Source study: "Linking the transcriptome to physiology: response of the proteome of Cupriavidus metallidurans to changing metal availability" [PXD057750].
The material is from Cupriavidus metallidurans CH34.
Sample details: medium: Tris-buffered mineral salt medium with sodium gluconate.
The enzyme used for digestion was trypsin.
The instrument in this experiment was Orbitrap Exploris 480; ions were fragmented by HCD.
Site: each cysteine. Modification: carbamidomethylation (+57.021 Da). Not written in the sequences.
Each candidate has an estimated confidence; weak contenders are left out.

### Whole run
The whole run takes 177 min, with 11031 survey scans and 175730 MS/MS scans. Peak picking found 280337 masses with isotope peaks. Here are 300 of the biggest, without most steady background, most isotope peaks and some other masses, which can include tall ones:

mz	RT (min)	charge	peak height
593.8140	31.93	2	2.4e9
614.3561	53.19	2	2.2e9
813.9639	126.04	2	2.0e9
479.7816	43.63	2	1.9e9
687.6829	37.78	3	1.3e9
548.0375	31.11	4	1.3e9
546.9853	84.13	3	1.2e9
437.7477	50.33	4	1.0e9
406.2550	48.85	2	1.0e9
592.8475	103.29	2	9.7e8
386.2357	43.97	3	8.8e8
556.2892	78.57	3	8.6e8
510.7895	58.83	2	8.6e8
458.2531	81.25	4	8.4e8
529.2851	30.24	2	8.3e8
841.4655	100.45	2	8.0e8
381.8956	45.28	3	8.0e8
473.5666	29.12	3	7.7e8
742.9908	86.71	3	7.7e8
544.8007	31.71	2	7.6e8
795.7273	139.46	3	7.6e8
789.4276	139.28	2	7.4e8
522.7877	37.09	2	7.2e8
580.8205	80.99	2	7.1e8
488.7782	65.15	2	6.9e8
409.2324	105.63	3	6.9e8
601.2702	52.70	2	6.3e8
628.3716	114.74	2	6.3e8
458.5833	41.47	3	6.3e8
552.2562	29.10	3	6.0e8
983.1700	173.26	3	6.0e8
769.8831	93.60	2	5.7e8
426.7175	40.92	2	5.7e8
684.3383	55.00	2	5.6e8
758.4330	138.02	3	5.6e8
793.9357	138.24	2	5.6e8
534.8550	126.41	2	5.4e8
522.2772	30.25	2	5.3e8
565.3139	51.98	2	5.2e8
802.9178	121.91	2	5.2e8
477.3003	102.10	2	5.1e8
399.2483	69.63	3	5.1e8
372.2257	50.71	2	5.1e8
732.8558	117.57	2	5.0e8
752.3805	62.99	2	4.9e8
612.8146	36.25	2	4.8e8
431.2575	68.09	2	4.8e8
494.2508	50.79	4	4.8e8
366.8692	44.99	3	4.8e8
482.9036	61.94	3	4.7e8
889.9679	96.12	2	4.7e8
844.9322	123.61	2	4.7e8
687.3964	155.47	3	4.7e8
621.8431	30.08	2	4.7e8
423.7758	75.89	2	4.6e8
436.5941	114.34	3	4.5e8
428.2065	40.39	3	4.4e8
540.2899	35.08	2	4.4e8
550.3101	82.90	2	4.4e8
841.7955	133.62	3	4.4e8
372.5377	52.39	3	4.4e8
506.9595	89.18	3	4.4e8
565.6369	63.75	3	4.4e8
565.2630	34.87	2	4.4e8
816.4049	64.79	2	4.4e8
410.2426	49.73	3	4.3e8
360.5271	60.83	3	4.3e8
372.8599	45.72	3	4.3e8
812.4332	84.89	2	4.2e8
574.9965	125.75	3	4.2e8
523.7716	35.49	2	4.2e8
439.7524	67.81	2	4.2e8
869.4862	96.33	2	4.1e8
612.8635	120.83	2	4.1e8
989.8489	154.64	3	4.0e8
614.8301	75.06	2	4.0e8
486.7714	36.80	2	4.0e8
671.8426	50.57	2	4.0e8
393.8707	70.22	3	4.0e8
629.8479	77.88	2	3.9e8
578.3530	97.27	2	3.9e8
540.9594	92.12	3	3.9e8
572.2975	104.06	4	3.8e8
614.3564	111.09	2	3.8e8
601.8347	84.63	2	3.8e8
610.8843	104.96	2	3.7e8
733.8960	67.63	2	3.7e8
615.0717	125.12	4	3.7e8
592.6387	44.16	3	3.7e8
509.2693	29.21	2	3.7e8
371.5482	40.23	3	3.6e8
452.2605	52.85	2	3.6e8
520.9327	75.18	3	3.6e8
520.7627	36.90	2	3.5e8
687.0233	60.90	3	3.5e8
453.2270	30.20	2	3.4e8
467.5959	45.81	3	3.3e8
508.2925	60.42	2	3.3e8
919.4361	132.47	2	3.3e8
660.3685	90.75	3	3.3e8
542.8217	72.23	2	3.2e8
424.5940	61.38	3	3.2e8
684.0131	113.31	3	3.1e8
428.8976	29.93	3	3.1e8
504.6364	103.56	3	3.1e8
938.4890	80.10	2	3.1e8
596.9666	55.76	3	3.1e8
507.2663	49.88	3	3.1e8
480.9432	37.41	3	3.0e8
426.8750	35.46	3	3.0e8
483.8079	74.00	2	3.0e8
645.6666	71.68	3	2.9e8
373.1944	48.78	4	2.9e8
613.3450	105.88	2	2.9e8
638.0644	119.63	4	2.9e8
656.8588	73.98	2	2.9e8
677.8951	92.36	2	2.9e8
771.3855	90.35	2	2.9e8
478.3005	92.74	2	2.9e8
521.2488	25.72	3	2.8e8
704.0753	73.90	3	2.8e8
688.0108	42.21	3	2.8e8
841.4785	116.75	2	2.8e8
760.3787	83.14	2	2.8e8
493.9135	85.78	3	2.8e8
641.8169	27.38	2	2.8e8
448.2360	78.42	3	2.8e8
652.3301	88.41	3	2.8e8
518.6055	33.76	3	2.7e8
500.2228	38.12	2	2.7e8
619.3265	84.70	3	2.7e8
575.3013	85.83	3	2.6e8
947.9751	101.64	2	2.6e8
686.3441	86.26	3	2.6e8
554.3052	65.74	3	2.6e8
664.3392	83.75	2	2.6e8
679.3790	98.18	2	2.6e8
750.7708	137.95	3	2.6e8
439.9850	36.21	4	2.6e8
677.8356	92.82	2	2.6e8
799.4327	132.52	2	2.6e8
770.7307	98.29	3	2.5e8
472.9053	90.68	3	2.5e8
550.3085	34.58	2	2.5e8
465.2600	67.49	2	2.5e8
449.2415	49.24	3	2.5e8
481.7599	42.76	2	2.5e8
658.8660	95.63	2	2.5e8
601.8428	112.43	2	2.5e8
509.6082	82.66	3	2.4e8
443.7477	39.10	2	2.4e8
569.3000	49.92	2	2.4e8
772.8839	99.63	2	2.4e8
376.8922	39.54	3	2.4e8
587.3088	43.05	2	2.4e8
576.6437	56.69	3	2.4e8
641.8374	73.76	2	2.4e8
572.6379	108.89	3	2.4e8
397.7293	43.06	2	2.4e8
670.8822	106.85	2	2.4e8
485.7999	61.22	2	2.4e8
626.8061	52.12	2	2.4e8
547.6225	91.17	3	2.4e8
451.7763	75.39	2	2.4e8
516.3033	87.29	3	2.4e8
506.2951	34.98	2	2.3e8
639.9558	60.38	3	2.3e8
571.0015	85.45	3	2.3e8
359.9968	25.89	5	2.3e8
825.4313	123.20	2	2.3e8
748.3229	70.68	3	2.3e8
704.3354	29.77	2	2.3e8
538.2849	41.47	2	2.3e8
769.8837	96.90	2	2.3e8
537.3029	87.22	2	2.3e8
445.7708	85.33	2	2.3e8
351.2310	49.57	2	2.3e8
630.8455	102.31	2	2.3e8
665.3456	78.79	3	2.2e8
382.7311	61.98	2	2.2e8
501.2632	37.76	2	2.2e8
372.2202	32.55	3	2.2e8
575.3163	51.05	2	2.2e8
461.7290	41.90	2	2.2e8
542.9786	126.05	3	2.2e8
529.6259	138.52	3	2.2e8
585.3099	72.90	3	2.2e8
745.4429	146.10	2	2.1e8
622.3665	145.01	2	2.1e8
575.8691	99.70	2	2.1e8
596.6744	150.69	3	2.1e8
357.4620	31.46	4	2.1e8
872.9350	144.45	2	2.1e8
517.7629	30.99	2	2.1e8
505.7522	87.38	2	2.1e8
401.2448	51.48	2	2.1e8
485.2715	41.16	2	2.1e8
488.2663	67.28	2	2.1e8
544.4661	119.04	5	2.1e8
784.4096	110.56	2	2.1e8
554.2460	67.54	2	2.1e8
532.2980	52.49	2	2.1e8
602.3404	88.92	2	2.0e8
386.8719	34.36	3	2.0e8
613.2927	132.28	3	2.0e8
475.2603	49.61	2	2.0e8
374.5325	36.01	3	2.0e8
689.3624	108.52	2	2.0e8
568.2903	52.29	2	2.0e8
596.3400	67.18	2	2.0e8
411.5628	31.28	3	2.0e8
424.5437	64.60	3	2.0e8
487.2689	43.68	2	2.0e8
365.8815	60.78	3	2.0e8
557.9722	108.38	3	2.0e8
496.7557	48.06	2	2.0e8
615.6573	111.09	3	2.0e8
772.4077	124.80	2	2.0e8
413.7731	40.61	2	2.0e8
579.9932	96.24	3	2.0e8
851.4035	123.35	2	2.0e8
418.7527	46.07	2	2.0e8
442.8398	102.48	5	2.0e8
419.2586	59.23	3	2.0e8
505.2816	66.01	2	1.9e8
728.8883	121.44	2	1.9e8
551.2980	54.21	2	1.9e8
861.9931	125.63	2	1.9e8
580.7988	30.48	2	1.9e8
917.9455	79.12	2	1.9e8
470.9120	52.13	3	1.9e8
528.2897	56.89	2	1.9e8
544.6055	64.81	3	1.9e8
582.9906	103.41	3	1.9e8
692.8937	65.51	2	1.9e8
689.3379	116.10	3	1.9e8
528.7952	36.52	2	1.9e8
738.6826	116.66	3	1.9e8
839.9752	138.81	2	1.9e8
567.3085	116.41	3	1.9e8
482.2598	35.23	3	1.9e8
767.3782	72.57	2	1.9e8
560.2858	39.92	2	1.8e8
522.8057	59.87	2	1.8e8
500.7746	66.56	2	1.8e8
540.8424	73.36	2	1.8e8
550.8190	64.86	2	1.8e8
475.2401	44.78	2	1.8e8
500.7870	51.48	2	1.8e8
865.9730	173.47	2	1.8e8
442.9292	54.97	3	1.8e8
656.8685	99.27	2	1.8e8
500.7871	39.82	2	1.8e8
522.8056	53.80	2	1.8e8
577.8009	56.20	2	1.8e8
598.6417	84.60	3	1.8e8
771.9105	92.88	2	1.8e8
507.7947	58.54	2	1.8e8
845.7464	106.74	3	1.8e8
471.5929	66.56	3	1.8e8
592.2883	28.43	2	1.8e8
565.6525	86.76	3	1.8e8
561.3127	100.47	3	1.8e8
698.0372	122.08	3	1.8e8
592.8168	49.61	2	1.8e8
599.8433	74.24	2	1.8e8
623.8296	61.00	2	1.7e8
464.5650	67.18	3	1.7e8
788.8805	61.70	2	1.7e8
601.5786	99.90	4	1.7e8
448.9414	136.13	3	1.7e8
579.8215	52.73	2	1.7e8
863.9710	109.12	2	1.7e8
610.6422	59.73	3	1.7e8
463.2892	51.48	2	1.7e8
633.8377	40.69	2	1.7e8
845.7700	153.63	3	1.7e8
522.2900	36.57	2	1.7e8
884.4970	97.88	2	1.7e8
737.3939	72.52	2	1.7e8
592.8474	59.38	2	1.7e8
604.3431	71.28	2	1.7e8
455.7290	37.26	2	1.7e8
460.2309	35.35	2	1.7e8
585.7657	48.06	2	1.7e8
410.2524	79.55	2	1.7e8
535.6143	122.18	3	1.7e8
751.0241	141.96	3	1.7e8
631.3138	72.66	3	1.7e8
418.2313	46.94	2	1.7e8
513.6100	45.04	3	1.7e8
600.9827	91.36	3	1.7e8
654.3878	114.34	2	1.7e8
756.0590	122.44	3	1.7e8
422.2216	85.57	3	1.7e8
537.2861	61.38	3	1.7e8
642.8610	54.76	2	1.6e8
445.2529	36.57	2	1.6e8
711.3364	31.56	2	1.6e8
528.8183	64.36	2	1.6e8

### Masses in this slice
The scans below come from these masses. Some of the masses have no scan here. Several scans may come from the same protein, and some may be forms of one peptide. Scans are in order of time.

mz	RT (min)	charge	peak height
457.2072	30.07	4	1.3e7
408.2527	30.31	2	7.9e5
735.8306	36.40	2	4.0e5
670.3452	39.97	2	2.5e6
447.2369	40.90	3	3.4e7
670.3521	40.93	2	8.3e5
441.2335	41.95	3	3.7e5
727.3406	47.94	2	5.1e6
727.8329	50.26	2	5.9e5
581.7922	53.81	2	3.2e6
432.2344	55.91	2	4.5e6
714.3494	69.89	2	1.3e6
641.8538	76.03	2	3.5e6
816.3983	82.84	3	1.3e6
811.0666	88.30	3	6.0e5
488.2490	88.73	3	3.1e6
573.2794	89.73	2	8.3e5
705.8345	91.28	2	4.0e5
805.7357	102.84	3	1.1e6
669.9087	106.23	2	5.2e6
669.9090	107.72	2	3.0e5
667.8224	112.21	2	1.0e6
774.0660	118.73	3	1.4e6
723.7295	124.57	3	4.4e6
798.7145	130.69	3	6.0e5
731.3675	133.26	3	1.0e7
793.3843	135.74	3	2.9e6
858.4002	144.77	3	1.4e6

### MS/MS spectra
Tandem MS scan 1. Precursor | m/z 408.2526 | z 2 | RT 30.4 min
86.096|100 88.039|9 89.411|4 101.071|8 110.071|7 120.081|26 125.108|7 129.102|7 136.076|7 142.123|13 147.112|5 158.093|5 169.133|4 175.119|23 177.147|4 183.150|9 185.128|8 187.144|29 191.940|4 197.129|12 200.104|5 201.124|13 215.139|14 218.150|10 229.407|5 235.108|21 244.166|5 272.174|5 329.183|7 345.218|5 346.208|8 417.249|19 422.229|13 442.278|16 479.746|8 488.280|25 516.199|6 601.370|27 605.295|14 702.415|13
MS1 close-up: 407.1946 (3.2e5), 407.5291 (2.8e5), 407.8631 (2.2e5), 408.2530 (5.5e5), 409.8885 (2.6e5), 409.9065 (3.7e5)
Interpretation: LTLAAQAK
Assignment confidence: firm
Next best: none
Protein: Tetratricopeptide TPR_2 repeat protein (Rmet_0292, Q1LRP8)
Peak identities: 147.11: y1, 218.15: y2, 346.21: y3, 417.25: y4, 488.28: y5, 601.37: y6, 702.42: y7, 215.14: b2, 129.10: y1-H2O, 201.12: y2-NH3, 329.18: y3-NH3, 197.13: b2-H2O, 187.14: a2, 185.13: int. LA, 200.10: int. AQ, 86.10: imm L/I, 101.07: imm Q

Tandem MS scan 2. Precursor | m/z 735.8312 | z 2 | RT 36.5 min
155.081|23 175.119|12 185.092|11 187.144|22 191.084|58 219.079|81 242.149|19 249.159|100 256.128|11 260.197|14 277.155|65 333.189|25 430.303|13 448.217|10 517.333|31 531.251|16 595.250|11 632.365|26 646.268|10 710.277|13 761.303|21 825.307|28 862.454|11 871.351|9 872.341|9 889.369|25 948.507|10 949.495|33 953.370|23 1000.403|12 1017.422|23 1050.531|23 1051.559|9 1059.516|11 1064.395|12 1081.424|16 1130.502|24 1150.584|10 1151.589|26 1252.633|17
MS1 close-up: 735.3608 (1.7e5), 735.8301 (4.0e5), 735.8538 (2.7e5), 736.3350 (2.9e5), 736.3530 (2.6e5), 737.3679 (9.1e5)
Interpretation: LYLQQN[+0.9840]DM[+15.9949]DSAR
Assignment confidence: firm
Next best: none
Protein: Tetratricopeptide TPR_2 repeat protein (Rmet_0292, Q1LRP8)
Peak identities: 175.12: y1, 333.19: y3, 448.22: y4, 595.25: y5, 710.28: y6, 825.31: y7, 953.37: y8, 1081.42: y9, 277.16: b2, 531.25: y5-CH4SO, 761.30: y7-CH4SO, 889.37: y8-CH4SO, 1017.42: y9-CH4SO, 1064.40: y9-NH3, 249.16: a2

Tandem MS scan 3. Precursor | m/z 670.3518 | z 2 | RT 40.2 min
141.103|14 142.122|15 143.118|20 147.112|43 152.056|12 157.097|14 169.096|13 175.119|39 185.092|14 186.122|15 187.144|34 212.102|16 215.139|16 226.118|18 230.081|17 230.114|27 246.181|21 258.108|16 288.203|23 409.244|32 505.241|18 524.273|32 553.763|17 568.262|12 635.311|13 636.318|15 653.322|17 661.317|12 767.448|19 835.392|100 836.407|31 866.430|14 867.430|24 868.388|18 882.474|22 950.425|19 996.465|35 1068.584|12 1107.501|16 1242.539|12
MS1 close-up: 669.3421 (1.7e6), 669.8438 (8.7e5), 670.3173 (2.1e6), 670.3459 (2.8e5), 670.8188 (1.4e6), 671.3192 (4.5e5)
Interpretation: SPSSVN[+0.9840]GHITLAR
Assignment confidence: fair
Next best: none
Protein: Tetratricopeptide TPR_2 repeat protein (Rmet_0292, Q1LRP8), if the peptide is right
Peak identities: 175.12: y1, 767.45: y7, 882.47: y8, 1068.58: y10, 185.09: b2, 157.10: a2

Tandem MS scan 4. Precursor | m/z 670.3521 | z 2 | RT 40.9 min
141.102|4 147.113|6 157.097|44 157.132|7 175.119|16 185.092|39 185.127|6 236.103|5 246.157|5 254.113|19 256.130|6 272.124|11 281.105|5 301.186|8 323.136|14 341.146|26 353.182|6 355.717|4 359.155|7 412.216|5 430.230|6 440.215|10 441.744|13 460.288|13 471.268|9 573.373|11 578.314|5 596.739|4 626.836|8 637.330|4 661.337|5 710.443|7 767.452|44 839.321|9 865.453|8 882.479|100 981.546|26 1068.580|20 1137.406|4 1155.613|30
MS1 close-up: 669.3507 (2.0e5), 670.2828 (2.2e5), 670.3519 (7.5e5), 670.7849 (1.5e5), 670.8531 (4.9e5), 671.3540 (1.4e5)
Interpretation: SPSSVN[+0.9840]GHITLAR
Assignment confidence: firm
Next best: none
Protein: Tetratricopeptide TPR_2 repeat protein (Rmet_0292, Q1LRP8)
Peak identities: 175.12: y1, 246.16: y2, 460.29: y4, 573.37: y5, 355.72: y6 2+, 767.45: y7, 882.48: y8, 441.74: y8 2+, 981.55: y9, 1068.58: y10, 1155.61: y11, 578.31: y11 2+, 626.84: y12 2+, 185.09: b2, 272.12: b3, 359.16: b4, 865.45: y8-NH3, 254.11: b3-H2O, 341.15: b4-H2O, 440.22: b5-H2O, 157.10: a2, 157.13: int. LA-CO, 185.13: int. LA

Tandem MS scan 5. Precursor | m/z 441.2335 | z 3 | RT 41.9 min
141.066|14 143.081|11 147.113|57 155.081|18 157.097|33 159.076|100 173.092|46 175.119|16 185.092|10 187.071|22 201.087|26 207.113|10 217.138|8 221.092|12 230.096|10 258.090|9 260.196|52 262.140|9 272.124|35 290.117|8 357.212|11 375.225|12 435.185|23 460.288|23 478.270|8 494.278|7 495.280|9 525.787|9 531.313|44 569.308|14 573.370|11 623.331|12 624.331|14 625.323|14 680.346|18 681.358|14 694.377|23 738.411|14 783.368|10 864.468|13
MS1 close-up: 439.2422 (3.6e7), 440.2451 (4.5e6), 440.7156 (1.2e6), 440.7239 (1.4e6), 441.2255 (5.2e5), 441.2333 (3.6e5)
Relative to scan 4, the neutral mass is about 18.01 Da lighter. Recurring here: that scan's b2, b3, y1, y4 and y5. Shifted by that mass, divided by the ion's charge: that scan's y8 to 864.47, y11 2+ to 569.31.
Interpretation: SPSSVN[-17.0265]GHITLAR
Assignment confidence: fair
Next best: none
Protein: Tetratricopeptide TPR_2 repeat protein (Rmet_0292, Q1LRP8), if the peptide is right
Peak identities: 175.12: y1, 460.29: y4, 573.37: y5, 864.47: y8, 525.79: y10 2+, 569.31: y11 2+, 185.09: b2, 272.12: b3, 375.23: y7-H2O 2+, 157.10: a2

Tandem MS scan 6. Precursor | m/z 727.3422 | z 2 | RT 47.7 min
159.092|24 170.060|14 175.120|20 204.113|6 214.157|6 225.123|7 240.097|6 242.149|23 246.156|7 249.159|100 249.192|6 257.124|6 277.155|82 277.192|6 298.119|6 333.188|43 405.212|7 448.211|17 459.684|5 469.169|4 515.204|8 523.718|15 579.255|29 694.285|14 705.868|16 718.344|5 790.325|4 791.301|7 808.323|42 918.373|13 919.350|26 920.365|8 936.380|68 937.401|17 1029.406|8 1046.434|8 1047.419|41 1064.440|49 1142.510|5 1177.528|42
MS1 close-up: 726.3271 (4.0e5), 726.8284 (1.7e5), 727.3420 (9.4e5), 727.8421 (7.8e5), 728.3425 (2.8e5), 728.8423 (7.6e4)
Against scan 2, this peptide measures about 16.98 Da lighter. Shared peaks include scan 2's b2, y1, y3 and y4. Moved by the same mass: that scan's y7 to 808.32, y8 to 936.38, y9 to 1064.44.
Interpretation: LYLQQNDMDSAR
Assignment confidence: firm
Next best: none
Protein: Tetratricopeptide TPR_2 repeat protein (Rmet_0292, Q1LRP8)
Peak identities: 175.12: y1, 246.16: y2, 333.19: y3, 448.21: y4, 579.26: y5, 694.29: y6, 808.32: y7, 936.38: y8, 1064.44: y9, 1177.53: y10, 277.16: b2, 791.30: y7-NH3, 918.37: y8-H2O, 919.35: y8-NH3, 459.68: y8-H2O 2+, 1046.43: y9-H2O, 1047.42: y9-NH3, 523.72: y9-H2O 2+, 249.16: a2, 214.16: int. LQ-CO, 242.15: int. LQ, 257.12: int. QQ, 405.21: int. YLQ

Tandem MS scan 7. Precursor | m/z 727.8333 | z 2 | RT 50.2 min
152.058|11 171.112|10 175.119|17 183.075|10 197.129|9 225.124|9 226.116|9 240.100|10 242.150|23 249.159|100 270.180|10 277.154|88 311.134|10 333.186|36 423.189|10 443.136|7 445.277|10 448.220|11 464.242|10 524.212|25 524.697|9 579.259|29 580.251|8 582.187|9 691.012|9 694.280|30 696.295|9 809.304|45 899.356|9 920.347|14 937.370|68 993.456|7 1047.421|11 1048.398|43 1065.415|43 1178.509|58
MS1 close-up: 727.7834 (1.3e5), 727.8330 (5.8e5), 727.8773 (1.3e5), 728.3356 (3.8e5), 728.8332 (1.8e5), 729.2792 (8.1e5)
Relative to scan 6, this peptide measures about 0.98 Da heavier. Shared peaks include scan 6's b2, y1, y3, y4, y5 and y6. Shifted by that mass: scan 6's y7 to 809.30, y8 to 937.37, y9 to 1065.42, y10 to 1178.51.
Interpretation: LYLQQN[+0.9840]DMDSAR
Assignment confidence: firm
Next best: none
Protein: Tetratricopeptide TPR_2 repeat protein (Rmet_0292, Q1LRP8)
Peak identities: 175.12: y1, 333.19: y3, 448.22: y4, 579.26: y5, 694.28: y6, 809.30: y7, 937.37: y8, 1065.42: y9, 1178.51: y10, 277.15: b2, 920.35: y8-NH3, 1047.42: y9-H2O, 1048.40: y9-NH3, 524.21: y9-H2O 2+, 524.70: y9-NH3 2+, 249.16: a2, 242.15: int. LQ

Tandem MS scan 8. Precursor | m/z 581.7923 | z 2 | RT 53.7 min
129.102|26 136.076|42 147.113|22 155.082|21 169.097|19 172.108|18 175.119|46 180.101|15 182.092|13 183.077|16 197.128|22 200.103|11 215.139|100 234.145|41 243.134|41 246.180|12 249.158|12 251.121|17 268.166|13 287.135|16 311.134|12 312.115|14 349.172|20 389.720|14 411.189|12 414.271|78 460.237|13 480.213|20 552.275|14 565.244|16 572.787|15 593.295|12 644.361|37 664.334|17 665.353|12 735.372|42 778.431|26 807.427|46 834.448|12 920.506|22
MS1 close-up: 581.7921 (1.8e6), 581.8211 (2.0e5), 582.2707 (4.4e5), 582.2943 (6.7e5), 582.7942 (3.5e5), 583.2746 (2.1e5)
Interpretation: QAEVAALMDSK
Assignment confidence: firm
Next best: none
Protein: Tetratricopeptide TPR_2 repeat protein (Rmet_0292, Q1LRP8)
Peak identities: 147.11: y1, 234.15: y2, 349.17: y3, 480.21: y4, 593.30: y5, 664.33: y6, 735.37: y7, 834.45: y8, 200.10: b2, 129.10: y1-H2O, 182.09: b2-H2O, 183.08: b2-NH3, 311.13: b3-H2O, 312.12: b3-NH3, 411.19: b4-NH3, 552.28: b6-H2O, 172.11: a2, 572.79: p-H2O 2+

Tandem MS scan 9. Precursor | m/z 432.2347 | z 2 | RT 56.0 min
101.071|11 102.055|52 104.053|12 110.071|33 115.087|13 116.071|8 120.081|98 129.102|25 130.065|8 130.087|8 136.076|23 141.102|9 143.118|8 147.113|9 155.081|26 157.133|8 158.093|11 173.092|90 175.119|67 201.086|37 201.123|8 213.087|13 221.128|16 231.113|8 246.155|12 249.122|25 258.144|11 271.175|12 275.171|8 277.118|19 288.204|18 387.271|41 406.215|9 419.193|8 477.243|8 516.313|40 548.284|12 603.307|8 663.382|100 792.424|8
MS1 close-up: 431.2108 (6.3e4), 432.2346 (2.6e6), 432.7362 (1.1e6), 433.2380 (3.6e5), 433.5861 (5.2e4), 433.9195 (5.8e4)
Interpretation: AEFEVLR
Assignment confidence: firm
Next best: none
Protein: Tetratricopeptide TPR_2 repeat protein (Rmet_0292, Q1LRP8)
Peak identities: 175.12: y1, 288.20: y2, 387.27: y3, 516.31: y4, 663.38: y5, 792.42: y6, 201.09: b2, 158.09: y1-NH3, 271.18: y2-NH3, 173.09: a2, 249.12: int. EF-CO, 277.12: int. EF, 102.06: imm E, 120.08: imm F

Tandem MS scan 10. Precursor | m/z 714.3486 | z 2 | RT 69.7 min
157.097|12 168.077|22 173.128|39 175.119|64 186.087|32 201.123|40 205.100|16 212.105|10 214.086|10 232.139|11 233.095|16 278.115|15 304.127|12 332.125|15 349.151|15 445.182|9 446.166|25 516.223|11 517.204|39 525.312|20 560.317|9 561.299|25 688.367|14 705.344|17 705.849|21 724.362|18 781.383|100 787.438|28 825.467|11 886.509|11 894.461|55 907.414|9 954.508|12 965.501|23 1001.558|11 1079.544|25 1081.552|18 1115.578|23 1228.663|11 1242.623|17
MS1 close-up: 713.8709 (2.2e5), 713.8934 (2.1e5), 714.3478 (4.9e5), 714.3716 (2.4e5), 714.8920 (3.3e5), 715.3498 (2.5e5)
Interpretation: QGYNALGYSLADR
Assignment confidence: firm
Next best: none
Protein: Tetratricopeptide TPR_2 repeat protein (Rmet_0292, Q1LRP8)
Peak identities: 175.12: y1, 561.30: y5, 724.36: y6, 781.38: y7, 894.46: y8, 965.50: y9, 1079.54: y10, 1242.62: y11, 186.09: b2, 349.15: b3, 168.08: b2-H2O, 332.13: b3-NH3, 445.18: b4-H2O, 446.17: b4-NH3, 516.22: b5-H2O, 517.20: b5-NH3, 705.34: p-H2O 2+, 173.13: int. SL-CO, 201.12: int. SL, 278.12: int. YN, 705.85: p-H2O 2+ isotope

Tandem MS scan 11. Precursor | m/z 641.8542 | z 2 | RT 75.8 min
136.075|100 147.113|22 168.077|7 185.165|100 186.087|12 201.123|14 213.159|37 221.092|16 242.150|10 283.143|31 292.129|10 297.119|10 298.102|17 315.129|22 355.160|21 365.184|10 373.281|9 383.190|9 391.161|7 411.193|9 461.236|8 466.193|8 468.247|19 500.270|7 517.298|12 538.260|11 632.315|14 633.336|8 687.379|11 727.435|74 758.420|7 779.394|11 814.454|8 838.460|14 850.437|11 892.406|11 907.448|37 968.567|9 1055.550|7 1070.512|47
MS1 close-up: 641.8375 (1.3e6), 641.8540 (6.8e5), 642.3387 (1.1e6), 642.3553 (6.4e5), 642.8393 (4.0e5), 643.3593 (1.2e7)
Interpretation: QGELQPAADLLK
Assignment confidence: good
Next best: none
Protein: Tetratricopeptide TPR_2 repeat protein (Rmet_0292, Q1LRP8)
Peak identities: 147.11: y1, 373.28: y3, 727.44: y7, 186.09: b2, 315.13: b3, 838.46: y8-NH3, 168.08: b2-H2O, 297.12: b3-H2O, 298.10: b3-NH3, 538.26: b5-H2O, 633.34: p-NH3 2+, 355.16: int. PAAD, 468.25: int. ELQP
Another precursor seems to contribute: IVYGAFDQIEK, 2+, precursor 641.84. Ions: 213.16: b2, 517.30: y4, 779.39: y6, 907.45: y8, 1070.51: y9

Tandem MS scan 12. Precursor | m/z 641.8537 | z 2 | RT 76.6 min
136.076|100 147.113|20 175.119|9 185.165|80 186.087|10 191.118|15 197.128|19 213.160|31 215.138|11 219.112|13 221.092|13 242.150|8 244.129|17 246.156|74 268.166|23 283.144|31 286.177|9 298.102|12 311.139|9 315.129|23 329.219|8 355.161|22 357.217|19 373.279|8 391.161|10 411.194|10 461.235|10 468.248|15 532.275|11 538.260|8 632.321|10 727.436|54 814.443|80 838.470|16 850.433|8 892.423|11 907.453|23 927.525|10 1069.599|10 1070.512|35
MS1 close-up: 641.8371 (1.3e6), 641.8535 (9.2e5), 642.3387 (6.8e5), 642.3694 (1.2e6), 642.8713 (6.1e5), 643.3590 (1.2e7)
The same precursor as scan 11. The peaks in common include that scan's b2, b3, y1, y3 and y7.
Interpretation: QGELQPAADLLK
Assignment confidence: good
Next best: none
Protein: Tetratricopeptide TPR_2 repeat protein (Rmet_0292, Q1LRP8)
Peak identities: 147.11: y1, 373.28: y3, 727.44: y7, 186.09: b2, 315.13: b3, 838.47: y8-NH3, 298.10: b3-NH3, 538.26: b5-H2O, 892.42: b9-H2O
Another precursor seems to contribute: IVYGAFDQIEK, 2+, precursor 641.84. Ions: 213.16: b2, 632.32: y5, 850.43: y7, 907.45: y8, 1070.51: y9

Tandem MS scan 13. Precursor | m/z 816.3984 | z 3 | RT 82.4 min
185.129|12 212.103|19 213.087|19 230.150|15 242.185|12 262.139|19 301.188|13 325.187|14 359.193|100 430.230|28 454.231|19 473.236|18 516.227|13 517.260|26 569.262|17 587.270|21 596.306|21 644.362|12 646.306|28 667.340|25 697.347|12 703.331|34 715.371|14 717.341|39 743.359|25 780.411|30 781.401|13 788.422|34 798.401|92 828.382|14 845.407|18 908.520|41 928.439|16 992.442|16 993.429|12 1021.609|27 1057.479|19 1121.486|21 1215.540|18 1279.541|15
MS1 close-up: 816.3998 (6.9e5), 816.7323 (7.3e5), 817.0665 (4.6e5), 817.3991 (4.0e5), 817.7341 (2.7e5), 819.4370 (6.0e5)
Interpretation: LKPNLEAAALM[+15.9949]SAEM[+15.9949]QAESAPDK
Assignment confidence: firm
Next best: none
Protein: Tetratricopeptide TPR_2 repeat protein (Rmet_0292, Q1LRP8)
Peak identities: 262.14: y2, 359.19: y3, 430.23: y4, 517.26: y5, 646.31: y6, 717.34: y7, 845.41: y8, 992.44: y9, 1121.49: y10, 1279.54: y12, 242.19: b2, 908.52: b9, 1021.61: b10, 828.38: y8-NH3, 928.44: y9-CH4SO, 1057.48: y10-CH4SO, 185.13: int. AL, 212.10: int. PN, 213.09: int. PD, 325.19: int. PNL, 454.23: int. PNLE, 596.31: int. PNLEAA

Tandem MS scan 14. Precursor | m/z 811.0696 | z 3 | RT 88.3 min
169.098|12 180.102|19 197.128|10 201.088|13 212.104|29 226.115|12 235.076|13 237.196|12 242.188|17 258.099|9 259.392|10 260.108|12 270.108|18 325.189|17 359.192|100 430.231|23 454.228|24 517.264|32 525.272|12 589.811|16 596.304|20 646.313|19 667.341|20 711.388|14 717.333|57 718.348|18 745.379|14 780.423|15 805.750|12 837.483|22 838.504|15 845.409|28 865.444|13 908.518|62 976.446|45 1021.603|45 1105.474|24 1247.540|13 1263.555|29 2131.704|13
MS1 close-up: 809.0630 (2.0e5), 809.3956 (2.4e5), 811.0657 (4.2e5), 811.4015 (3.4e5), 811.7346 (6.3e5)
Compared with scan 13, this peptide measures about 15.99 Da lighter. Shared peaks include that scan's b9, b10, y3, y4, y5, y6, y7 and y8. Shifted by that mass: scan 13's y9 to 976.45, y12 to 1263.56.
Interpretation: LKPNLEAAALM[+15.9949]SAEMQAESAPDK
Assignment confidence: firm
Next best: none
Protein: Tetratricopeptide TPR_2 repeat protein (Rmet_0292, Q1LRP8)
Peak identities: 359.19: y3, 180.10: y3 2+, 430.23: y4, 517.26: y5, 646.31: y6, 717.33: y7, 845.41: y8, 976.45: y9, 1105.47: y10, 1263.56: y12, 242.19: b2, 837.48: b8, 908.52: b9, 1021.60: b10, 169.10: int. AP, 201.09: int. EA, 212.10: int. PN, 235.08: int. M[+15.9949]S, 260.11: int. MQ, 325.19: int. PNL, 454.23: int. PNLE, 525.27: int. PNLEA, 596.30: int. PNLEAA

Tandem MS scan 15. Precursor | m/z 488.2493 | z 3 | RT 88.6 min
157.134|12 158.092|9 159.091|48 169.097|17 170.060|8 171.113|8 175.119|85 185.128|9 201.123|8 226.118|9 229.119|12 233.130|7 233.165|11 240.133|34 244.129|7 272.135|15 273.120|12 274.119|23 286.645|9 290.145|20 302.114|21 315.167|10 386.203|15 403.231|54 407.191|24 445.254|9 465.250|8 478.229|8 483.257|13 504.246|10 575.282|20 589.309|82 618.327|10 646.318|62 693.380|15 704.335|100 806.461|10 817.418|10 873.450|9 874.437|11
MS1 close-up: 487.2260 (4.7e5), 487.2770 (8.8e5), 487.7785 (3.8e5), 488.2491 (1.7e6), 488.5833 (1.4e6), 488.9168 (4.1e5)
Interpretation: KDYPAAIDWLDR
Assignment confidence: firm
Next best: none
Protein: Tetratricopeptide TPR_2 repeat protein (Rmet_0292, Q1LRP8)
Peak identities: 175.12: y1, 290.15: y2, 403.23: y3, 589.31: y4, 704.34: y5, 817.42: y6, 244.13: b2, 407.19: b3, 504.25: b4, 575.28: b5, 646.32: b6, 874.44: b8, 158.09: y1-NH3, 272.14: y2-H2O, 273.12: y2-NH3, 386.20: y3-NH3, 286.65: y4-NH3 2+, 226.12: b2-H2O, 618.33: a6, 157.13: int. AI-CO, 169.10: int. PA, 185.13: int. AI, 201.12: int. ID-CO, 229.12: int. ID, 240.13: int. PAA, 274.12: int. DW-CO, 302.11: int. DW, 159.09: imm W

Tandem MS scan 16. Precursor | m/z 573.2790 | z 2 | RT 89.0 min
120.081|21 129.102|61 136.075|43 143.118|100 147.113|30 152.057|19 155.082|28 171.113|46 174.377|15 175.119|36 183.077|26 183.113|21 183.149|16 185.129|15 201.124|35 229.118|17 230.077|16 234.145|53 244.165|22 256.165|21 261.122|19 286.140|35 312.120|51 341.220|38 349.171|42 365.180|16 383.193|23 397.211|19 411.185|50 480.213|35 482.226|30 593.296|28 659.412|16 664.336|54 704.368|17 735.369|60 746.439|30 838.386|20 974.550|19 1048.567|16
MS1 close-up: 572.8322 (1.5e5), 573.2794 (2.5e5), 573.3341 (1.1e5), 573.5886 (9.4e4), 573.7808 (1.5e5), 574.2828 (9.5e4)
Relative to scan 8, the neutral mass is about 17.03 Da lighter. Shared peaks include that scan's y1, y2, y3, y4, y5, y6 and y7. Shifted by that mass: that scan's b2 to 183.08.
Interpretation: [-17.0265]-QAEVAALMDSK
Assignment confidence: firm
Next best: none
Protein: Tetratricopeptide TPR_2 repeat protein (Rmet_0292, Q1LRP8)
Peak identities: 147.11: y1, 234.15: y2, 349.17: y3, 480.21: y4, 593.30: y5, 664.34: y6, 735.37: y7, 183.08: b2, 312.12: b3, 411.19: b4, 482.23: b5, 129.10: y1-H2O, 155.08: a2, 383.19: a4, 256.17: int. AAL

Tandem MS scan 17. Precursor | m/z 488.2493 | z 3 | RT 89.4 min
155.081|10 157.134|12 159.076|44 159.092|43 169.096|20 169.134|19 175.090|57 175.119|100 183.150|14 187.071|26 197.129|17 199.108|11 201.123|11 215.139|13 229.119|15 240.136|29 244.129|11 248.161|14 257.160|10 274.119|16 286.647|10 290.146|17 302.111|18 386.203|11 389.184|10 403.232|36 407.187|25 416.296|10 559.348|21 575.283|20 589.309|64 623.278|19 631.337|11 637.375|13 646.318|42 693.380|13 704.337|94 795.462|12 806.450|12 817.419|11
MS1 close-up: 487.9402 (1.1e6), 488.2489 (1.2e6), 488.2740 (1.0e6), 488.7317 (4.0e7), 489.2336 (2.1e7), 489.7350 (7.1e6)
The same precursor as scan 15. Recurring here: scan 15's b5, b6, y1, y2, y3, y4, y5 and y6.
Interpretation: KDYPAAIDWLDR
Assignment confidence: firm
Next best: none
Protein: Tetratricopeptide TPR_2 repeat protein (Rmet_0292, Q1LRP8)
Peak identities: 175.12: y1, 290.15: y2, 403.23: y3, 589.31: y4, 704.34: y5, 817.42: y6, 244.13: b2, 575.28: b5, 646.32: b6, 386.20: y3-NH3, 286.65: y4-NH3 2+, 389.18: b3-H2O, 169.10: int. PA, 201.12: int. ID-CO, 229.12: int. ID, 240.14: int. PAA, 274.12: int. DW-CO, 302.11: int. DW, 159.09: imm W

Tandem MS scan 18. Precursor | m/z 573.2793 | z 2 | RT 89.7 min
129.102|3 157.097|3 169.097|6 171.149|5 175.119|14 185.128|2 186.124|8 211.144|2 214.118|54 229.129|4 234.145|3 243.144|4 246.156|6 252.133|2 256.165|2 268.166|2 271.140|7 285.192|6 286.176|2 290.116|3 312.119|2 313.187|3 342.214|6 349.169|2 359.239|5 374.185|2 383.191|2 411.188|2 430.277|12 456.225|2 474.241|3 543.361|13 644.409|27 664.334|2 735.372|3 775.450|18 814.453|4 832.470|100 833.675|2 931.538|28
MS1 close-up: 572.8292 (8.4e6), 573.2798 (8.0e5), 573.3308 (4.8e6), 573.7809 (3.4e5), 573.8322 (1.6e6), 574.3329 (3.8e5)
The same precursor as scan 16. Recurring here: that scan's b3, b4, y2, y3, y6 and y7.
Interpretation: [-17.0265]-QAEVAALMDSK
Assignment confidence: good
Next best: none
Protein: Tetratricopeptide TPR_2 repeat protein (Rmet_0292, Q1LRP8)
Peak identities: 234.15: y2, 349.17: y3, 664.33: y6, 735.37: y7, 312.12: b3, 411.19: b4, 129.10: y1-H2O, 383.19: a4
Another precursor seems to contribute: GGVVGMTLAIAR, 2+, precursor 572.83. Ions: 175.12: y1, 214.12: b3, 246.16: y2, 313.19: b4, 359.24: y3, 430.28: y4, 543.36: y5, 644.41: y6, 775.45: y7, 832.47: y8, 931.54: y9

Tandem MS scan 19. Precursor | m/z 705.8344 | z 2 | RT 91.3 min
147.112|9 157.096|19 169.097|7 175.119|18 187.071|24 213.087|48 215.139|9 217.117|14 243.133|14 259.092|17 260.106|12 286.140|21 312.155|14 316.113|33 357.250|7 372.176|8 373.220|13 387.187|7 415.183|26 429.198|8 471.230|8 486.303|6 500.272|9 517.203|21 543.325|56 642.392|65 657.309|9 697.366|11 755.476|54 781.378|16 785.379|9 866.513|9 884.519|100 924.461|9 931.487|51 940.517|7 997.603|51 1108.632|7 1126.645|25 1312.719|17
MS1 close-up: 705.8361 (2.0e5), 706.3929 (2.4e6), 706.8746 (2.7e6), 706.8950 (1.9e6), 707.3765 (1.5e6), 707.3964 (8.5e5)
Interpretation: [-17.0265]-QGYNALGYSLADR
Assignment confidence: good
Next best: none
Protein: Tetratricopeptide TPR_2 repeat protein (Rmet_0292, Q1LRP8)
Peak identities: 175.12: y1, 781.38: y7, 517.20: b5

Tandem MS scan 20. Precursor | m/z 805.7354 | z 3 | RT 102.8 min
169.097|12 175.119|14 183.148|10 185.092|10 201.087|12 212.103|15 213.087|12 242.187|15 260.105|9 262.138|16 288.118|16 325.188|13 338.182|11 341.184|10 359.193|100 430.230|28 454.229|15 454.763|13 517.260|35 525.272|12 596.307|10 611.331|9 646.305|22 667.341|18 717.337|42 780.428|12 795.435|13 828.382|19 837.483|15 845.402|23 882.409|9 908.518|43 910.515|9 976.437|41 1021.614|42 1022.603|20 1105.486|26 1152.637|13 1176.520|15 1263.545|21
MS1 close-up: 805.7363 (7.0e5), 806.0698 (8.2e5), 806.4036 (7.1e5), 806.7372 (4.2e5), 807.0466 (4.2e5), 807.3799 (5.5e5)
Against scan 14, this peptide measures about 16.00 Da lighter. Recurring here: that scan's y4, y5, y6, y7, y8, y9, y10 and y12.
Interpretation: LKPNLEAAALMSAEMQAESAPDK
Assignment confidence: firm
Next best: none
Protein: Tetratricopeptide TPR_2 repeat protein (Rmet_0292, Q1LRP8)
Peak identities: 262.14: y2, 359.19: y3, 430.23: y4, 517.26: y5, 646.31: y6, 717.34: y7, 845.40: y8, 976.44: y9, 1105.49: y10, 1176.52: y11, 1263.55: y12, 242.19: b2, 837.48: b8, 908.52: b9, 454.76: b9 2+, 1021.61: b10, 1152.64: b11, 341.18: y3-H2O, 828.38: y8-NH3, 611.33: b12-H2O 2+, 169.10: int. AP, 185.09: int. PD-CO, 201.09: int. EA, 212.10: int. PN, 213.09: int. PD, 260.11: int. MQ, 288.12: int. SAE, 325.19: int. PNL, 454.23: int. PNLE, 596.31: int. PNLEAA

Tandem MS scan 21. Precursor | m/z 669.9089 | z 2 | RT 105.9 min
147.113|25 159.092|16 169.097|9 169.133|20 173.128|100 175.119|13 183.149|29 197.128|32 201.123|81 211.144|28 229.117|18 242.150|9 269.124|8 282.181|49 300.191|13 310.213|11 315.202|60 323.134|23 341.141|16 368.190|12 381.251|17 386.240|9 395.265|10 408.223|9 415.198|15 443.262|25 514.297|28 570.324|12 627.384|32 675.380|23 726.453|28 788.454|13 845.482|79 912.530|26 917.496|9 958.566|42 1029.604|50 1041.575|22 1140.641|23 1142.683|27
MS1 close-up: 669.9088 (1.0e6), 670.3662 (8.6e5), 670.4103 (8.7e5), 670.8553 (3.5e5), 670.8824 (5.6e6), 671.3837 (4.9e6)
Interpretation: VPLALGLTSLQAR
Assignment confidence: firm
Next best: none
Protein: Tetratricopeptide TPR_2 repeat protein (Rmet_0292, Q1LRP8)
Peak identities: 175.12: y1, 675.38: y6, 788.45: y7, 845.48: y8, 958.57: y9, 1029.60: y10, 1142.68: y11, 197.13: b2, 310.21: b3, 381.25: b4, 169.13: a2, 242.15: int. ALG, 282.18: int. PLA, 395.27: int. PLAL
Another precursor seems to contribute: TVVEWVLAGAPAK, 2+, precursor 670.88. Ions: 147.11: y1, 201.12: b2, 300.19: b3, 315.20: y3, 386.24: y4, 443.26: y5, 514.30: y6, 627.38: y7, 726.45: y8, 912.53: y9, 1041.58: y10, 1140.64: y11

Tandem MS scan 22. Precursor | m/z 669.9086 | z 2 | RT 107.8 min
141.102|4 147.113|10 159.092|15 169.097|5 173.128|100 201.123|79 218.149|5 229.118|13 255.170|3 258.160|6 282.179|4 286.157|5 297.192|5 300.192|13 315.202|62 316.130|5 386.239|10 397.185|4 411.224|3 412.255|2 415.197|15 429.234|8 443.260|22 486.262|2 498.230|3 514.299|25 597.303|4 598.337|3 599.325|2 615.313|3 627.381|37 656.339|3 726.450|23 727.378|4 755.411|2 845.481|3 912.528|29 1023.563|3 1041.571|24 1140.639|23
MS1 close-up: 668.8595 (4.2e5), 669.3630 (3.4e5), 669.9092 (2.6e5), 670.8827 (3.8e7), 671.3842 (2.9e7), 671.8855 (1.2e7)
Interpretation: VPLALGLTSLQAR
Assignment confidence: tentative
Next best: none
Protein: Tetratricopeptide TPR_2 repeat protein (Rmet_0292, Q1LRP8), if the peptide is right
Peak identities: 845.48: y8
Another precursor seems to contribute: TVVEWVLAGAPAK, 2+, precursor 670.88. Ions: 147.11: y1, 201.12: b2, 218.15: y2, 300.19: b3, 315.20: y3, 386.24: y4, 429.23: b4, 443.26: y5, 514.30: y6, 615.31: b5, 627.38: y7, 726.45: y8, 912.53: y9, 1041.57: y10, 1140.64: y11

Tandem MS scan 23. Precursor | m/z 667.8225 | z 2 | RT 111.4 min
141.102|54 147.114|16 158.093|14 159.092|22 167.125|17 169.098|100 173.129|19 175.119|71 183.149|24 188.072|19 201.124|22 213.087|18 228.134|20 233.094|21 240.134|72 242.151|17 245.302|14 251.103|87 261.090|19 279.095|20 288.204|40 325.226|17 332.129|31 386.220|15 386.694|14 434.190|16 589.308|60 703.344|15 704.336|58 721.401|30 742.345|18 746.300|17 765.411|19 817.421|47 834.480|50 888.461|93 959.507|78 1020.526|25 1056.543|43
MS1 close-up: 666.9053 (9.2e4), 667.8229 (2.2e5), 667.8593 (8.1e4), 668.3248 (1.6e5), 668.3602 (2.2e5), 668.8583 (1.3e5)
Relative to scan 15, the neutral mass is about 128.10 Da lighter. The peaks in common include scan 15's y1, y4, y5 and y6. Moved by the same mass: that scan's b3 to 279.10 (b2 here).
Interpretation: DYPAAIDWLDR
Assignment confidence: firm
Next best: none
Protein: Tetratricopeptide TPR_2 repeat protein (Rmet_0292, Q1LRP8)
Peak identities: 175.12: y1, 589.31: y4, 704.34: y5, 817.42: y6, 888.46: y7, 959.51: y8, 1056.54: y9, 279.10: b2, 158.09: y1-NH3, 261.09: b2-H2O, 251.10: a2, 141.10: int. PA-CO, 169.10: int. PA, 240.13: int. PAA, 159.09: imm W

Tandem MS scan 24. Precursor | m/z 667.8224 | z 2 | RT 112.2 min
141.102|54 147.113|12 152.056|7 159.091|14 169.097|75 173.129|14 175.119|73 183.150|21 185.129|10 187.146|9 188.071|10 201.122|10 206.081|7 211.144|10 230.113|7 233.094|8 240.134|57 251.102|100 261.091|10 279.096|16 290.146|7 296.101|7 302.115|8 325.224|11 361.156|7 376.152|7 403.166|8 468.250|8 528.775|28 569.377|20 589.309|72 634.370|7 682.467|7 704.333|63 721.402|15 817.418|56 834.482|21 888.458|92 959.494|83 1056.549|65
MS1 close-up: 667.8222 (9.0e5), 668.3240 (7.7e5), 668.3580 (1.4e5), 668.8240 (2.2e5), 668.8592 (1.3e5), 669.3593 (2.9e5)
Same precursor as scan 23. Recurring here: that scan's b2, y1, y4, y5, y6, y7, y8 and y9.
Interpretation: DYPAAIDWLDR
Assignment confidence: firm
Next best: none
Protein: Tetratricopeptide TPR_2 repeat protein (Rmet_0292, Q1LRP8)
Peak identities: 175.12: y1, 290.15: y2, 589.31: y4, 704.33: y5, 817.42: y6, 888.46: y7, 959.49: y8, 1056.55: y9, 528.78: y9 2+, 279.10: b2, 376.15: b3, 261.09: b2-H2O, 251.10: a2, 141.10: int. PA-CO, 169.10: int. PA, 185.13: int. AI, 240.13: int. PAA, 302.12: int. DW, 159.09: imm W

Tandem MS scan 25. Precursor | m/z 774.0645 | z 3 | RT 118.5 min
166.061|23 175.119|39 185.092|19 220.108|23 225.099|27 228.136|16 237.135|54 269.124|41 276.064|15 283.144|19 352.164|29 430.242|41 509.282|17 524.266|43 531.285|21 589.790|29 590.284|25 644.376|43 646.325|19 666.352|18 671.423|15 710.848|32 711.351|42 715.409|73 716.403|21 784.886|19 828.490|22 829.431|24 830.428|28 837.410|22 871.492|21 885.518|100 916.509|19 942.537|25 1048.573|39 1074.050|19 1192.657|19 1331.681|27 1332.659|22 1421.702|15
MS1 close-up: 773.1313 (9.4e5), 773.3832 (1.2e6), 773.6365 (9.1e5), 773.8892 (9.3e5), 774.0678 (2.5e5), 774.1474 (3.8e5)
Interpretation: SPAANPDIAYQYLAQIAEEKK
Assignment confidence: tentative
Next best: none
Protein: Tetratricopeptide TPR_2 repeat protein (Rmet_0292, Q1LRP8), if the peptide is right
Peak identities: 916.51: y8, 1192.66: y10, 185.09: b2, 837.41: b9, 228.14: a3

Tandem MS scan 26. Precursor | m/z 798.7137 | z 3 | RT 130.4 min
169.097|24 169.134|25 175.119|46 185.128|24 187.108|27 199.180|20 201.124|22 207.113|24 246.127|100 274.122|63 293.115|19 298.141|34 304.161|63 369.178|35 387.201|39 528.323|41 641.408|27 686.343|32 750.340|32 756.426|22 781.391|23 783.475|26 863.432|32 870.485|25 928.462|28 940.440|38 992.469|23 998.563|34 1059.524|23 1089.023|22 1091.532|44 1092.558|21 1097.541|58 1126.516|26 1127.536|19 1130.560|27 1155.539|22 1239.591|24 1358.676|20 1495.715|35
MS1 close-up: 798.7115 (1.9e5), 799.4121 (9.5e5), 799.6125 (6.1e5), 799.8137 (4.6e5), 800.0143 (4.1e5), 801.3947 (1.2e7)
Interpretation: VKAEPDNADWIYELAM[+15.9949]LDER
Assignment confidence: good
Next best: none
Protein: Tetratricopeptide TPR_2 repeat protein (Rmet_0292, Q1LRP8)
Peak identities: 175.12: y1, 304.16: y2, 750.34: y6, 863.43: y7, 992.47: y8, 1155.54: y9, 940.44: b9, 1126.52: b10, 1239.59: b11, 686.34: y6-CH4SO, 1091.53: y9-CH4SO, 369.18: b7-NH3 2+, 298.14: int. AEP

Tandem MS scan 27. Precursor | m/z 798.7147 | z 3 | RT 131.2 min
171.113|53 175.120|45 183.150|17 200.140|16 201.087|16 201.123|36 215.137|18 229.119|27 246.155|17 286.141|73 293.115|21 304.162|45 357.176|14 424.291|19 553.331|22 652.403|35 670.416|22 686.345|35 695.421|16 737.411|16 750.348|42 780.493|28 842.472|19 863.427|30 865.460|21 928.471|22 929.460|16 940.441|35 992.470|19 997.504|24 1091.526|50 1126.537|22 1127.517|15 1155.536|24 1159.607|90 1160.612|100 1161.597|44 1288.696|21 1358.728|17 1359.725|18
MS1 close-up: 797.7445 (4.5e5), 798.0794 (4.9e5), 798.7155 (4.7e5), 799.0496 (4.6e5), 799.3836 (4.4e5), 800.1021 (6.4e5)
The same precursor as scan 26. Shared peaks include that scan's b9, y1, y2, y6, y7, y8 and y9.
Interpretation: VKAEPDNADWIYELAM[+15.9949]LDER
Assignment confidence: good
Next best: none
Protein: Tetratricopeptide TPR_2 repeat protein (Rmet_0292, Q1LRP8)
Peak identities: 175.12: y1, 304.16: y2, 750.35: y6, 863.43: y7, 992.47: y8, 1155.54: y9, 940.44: b9, 686.35: y6-CH4SO, 928.47: y8-CH4SO

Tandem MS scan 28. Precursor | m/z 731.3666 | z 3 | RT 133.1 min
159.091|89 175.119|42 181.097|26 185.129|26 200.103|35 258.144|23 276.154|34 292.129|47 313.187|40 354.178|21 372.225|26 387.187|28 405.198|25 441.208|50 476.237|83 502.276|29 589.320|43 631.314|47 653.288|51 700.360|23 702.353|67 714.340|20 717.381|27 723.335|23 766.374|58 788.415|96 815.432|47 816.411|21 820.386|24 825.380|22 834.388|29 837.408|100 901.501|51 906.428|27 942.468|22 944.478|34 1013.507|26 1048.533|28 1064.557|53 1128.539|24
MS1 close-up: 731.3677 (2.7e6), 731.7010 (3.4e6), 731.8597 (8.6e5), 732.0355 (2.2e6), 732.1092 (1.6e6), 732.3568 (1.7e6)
Interpretation: SPAANPDIAYQYLAQIAEEK
Assignment confidence: firm
Next best: none
Protein: Tetratricopeptide TPR_2 repeat protein (Rmet_0292, Q1LRP8)
Peak identities: 276.15: y2, 405.20: y3, 476.24: y4, 589.32: y5, 717.38: y6, 788.42: y7, 901.50: y8, 1064.56: y9, 702.35: y19 3+, 441.21: b5, 653.29: b7, 766.37: b8, 837.41: b9, 1128.54: b11, 258.14: y2-H2O, 387.19: y3-H2O, 700.36: y6-NH3, 820.39: b9-NH3, 185.13: int. IA, 200.10: int. AQ, 292.13: int. YQ, 313.19: int. LAQ, 354.18: int. PAAN

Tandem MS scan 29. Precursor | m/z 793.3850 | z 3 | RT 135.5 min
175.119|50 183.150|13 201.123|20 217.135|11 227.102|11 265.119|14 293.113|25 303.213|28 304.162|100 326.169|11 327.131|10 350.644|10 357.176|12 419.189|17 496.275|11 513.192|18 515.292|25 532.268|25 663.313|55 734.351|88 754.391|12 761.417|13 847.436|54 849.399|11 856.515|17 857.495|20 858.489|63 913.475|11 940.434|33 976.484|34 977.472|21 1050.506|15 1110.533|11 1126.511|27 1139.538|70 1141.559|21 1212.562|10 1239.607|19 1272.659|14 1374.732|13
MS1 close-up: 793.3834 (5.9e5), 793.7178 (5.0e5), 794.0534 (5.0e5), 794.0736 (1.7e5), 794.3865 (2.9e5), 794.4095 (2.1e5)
Compared with scan 26, the neutral mass is about 15.99 Da lighter. Shared peaks include that scan's b9, b10, b11, y1 and y2. Moved by the same mass: scan 26's y6 to 734.35, y7 to 847.44, y8 to 976.48, y9 to 1139.54.
Interpretation: VKAEPDNADWIYELAMLDER
Assignment confidence: firm
Next best: none
Protein: Tetratricopeptide TPR_2 repeat protein (Rmet_0292, Q1LRP8)
Peak identities: 175.12: y1, 304.16: y2, 419.19: y3, 532.27: y4, 663.31: y5, 734.35: y6, 847.44: y7, 976.48: y8, 1139.54: y9, 940.43: b9, 1126.51: b10, 1239.61: b11, 227.10: int. EP, 265.12: int. YE-CO, 293.11: int. YE, 327.13: int. PDN, 513.19: int. PDNAD

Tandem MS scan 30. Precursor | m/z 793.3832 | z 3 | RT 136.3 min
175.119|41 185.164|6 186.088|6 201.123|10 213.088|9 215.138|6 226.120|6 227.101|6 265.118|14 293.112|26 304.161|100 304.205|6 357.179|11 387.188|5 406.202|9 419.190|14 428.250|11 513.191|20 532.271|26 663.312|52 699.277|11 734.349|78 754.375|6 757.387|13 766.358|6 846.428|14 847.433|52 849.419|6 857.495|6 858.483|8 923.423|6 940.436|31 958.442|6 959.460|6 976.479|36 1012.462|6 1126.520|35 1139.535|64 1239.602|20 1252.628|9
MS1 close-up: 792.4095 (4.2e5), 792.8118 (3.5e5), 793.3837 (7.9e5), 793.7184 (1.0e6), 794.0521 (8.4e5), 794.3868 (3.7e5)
The same precursor as scan 29. Shared peaks include scan 29's y2, y3, y4, y5, y6, y7, y8 and y9.
Interpretation: VKAEPDNADWIYELAMLDER
Assignment confidence: firm
Next best: none
Protein: Tetratricopeptide TPR_2 repeat protein (Rmet_0292, Q1LRP8)
Peak identities: 175.12: y1, 304.16: y2, 419.19: y3, 532.27: y4, 663.31: y5, 734.35: y6, 847.43: y7, 976.48: y8, 1139.54: y9, 1252.63: y10, 428.25: b4, 754.38: b7, 940.44: b9, 1126.52: b10, 1239.60: b11, 766.36: b13 2+, 959.46: y8-NH3, 849.42: b15-H2O 2+, 186.09: int. NA, 213.09: int. PD, 227.10: int. EP, 265.12: int. YE-CO, 293.11: int. YE, 513.19: int. PDNAD, 699.28: int. PDNADW

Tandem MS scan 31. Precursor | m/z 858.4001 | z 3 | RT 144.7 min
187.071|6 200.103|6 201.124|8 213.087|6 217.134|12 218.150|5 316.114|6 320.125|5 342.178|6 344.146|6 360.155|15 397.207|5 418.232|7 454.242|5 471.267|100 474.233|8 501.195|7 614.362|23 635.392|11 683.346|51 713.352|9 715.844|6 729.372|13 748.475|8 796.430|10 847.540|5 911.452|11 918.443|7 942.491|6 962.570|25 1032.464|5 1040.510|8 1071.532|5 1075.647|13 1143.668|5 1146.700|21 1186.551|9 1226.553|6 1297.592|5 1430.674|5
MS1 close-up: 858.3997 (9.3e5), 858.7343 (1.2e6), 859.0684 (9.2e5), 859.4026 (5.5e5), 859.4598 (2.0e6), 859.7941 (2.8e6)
Interpretation: LDDAQAVFGDMLADAEDIPDPAQR
Assignment confidence: good
Next best: none
Protein: Tetratricopeptide TPR_2 repeat protein (Rmet_0292, Q1LRP8)
Peak identities: 471.27: y4, 683.35: y6, 342.18: y6 2+, 796.43: y7, 911.45: y8, 1040.51: y9, 1226.55: y11, 1297.59: y12, 344.15: b3, 713.35: b7, 1032.46: b10, 454.24: y4-NH3, 201.12: a2, 187.07: int. DA, 200.10: int. AQ, 213.09: int. PD, 316.11: int. DAE, 320.13: int. FGD

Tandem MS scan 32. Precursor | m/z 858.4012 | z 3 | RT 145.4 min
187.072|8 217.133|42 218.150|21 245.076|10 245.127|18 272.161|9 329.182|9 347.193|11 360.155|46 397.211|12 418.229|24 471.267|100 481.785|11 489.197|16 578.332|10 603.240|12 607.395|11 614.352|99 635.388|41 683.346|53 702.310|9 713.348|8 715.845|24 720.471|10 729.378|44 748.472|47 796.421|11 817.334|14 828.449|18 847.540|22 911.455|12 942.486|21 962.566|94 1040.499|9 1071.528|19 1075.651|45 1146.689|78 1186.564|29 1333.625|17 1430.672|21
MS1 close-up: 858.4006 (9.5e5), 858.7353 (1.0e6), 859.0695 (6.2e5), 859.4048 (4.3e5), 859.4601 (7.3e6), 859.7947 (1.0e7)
The same precursor as scan 31. Shared peaks include that scan's b7, y4, y6, y8 and y9.
Interpretation: LDDAQAVFGDMLADAEDIPDPAQR
Assignment confidence: good
Next best: none
Protein: Tetratricopeptide TPR_2 repeat protein (Rmet_0292, Q1LRP8)
Peak identities: 471.27: y4, 683.35: y6, 911.46: y8, 1040.50: y9, 713.35: b7

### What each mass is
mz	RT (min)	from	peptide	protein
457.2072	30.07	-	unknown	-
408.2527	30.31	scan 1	LTLAAQAK	Tetratricopeptide TPR_2 repeat protein (Q1LRP8)
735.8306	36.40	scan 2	LYLQQN[+0.9840]DM[+15.9949]DSAR	Tetratricopeptide TPR_2 repeat protein (Q1LRP8)
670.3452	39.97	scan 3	SPSSVN[+0.9840]GHITLAR (uncertain)	Tetratricopeptide TPR_2 repeat protein (Q1LRP8), if the peptide is right
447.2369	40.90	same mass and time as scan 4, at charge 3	SPSSVN[+0.9840]GHITLAR	Tetratricopeptide TPR_2 repeat protein (Q1LRP8)
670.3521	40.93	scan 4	SPSSVN[+0.9840]GHITLAR	Tetratricopeptide TPR_2 repeat protein (Q1LRP8)
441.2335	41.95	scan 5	SPSSVN[-17.0265]GHITLAR (uncertain)	Tetratricopeptide TPR_2 repeat protein (Q1LRP8), if the peptide is right
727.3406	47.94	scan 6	LYLQQNDMDSAR	Tetratricopeptide TPR_2 repeat protein (Q1LRP8)
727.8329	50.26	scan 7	LYLQQN[+0.9840]DMDSAR	Tetratricopeptide TPR_2 repeat protein (Q1LRP8)
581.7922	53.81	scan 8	QAEVAALMDSK	Tetratricopeptide TPR_2 repeat protein (Q1LRP8)
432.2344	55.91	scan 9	AEFEVLR	Tetratricopeptide TPR_2 repeat protein (Q1LRP8)
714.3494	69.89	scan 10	QGYNALGYSLADR	Tetratricopeptide TPR_2 repeat protein (Q1LRP8)
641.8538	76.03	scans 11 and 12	QGELQPAADLLK	Tetratricopeptide TPR_2 repeat protein (Q1LRP8)
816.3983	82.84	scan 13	LKPNLEAAALM[+15.9949]SAEM[+15.9949]QAESAPDK	Tetratricopeptide TPR_2 repeat protein (Q1LRP8)
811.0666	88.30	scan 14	LKPNLEAAALM[+15.9949]SAEMQAESAPDK	Tetratricopeptide TPR_2 repeat protein (Q1LRP8)
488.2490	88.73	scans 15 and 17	KDYPAAIDWLDR	Tetratricopeptide TPR_2 repeat protein (Q1LRP8)
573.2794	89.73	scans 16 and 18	[-17.0265]-QAEVAALMDSK	Tetratricopeptide TPR_2 repeat protein (Q1LRP8)
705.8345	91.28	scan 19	[-17.0265]-QGYNALGYSLADR	Tetratricopeptide TPR_2 repeat protein (Q1LRP8)
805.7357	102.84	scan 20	LKPNLEAAALMSAEMQAESAPDK	Tetratricopeptide TPR_2 repeat protein (Q1LRP8)
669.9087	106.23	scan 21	VPLALGLTSLQAR	Tetratricopeptide TPR_2 repeat protein (Q1LRP8)
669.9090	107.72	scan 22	VPLALGLTSLQAR (uncertain)	Tetratricopeptide TPR_2 repeat protein (Q1LRP8), if the peptide is right
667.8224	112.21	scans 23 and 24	DYPAAIDWLDR	Tetratricopeptide TPR_2 repeat protein (Q1LRP8)
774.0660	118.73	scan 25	SPAANPDIAYQYLAQIAEEKK (uncertain)	Tetratricopeptide TPR_2 repeat protein (Q1LRP8), if the peptide is right
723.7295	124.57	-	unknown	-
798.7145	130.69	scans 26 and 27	VKAEPDNADWIYELAM[+15.9949]LDER	Tetratricopeptide TPR_2 repeat protein (Q1LRP8)
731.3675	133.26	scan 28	SPAANPDIAYQYLAQIAEEK	Tetratricopeptide TPR_2 repeat protein (Q1LRP8)
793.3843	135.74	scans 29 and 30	VKAEPDNADWIYELAMLDER	Tetratricopeptide TPR_2 repeat protein (Q1LRP8)
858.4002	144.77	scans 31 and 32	LDDAQAVFGDMLADAEDIPDPAQR	Tetratricopeptide TPR_2 repeat protein (Q1LRP8)

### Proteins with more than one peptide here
- Scans 1, 2, 4, 6, 7, 8, 9, 10, 11, 12, 13, 14, 15, 16, 17, 18, 19, 20, 21, 23, 24, 26, 27, 28, 29, 30, 31 and 32: 14 peptides of Tetratricopeptide TPR_2 repeat protein (Rmet_0292, Q1LRP8). These scans cover residues 260-282, 294-325, 334-346, 365-396, 402-409, 420-443, 452-462, 475-494, 517-529 and 564-575 of its 635 residues. Scans 3, 5, 22 and 25 may belong here too.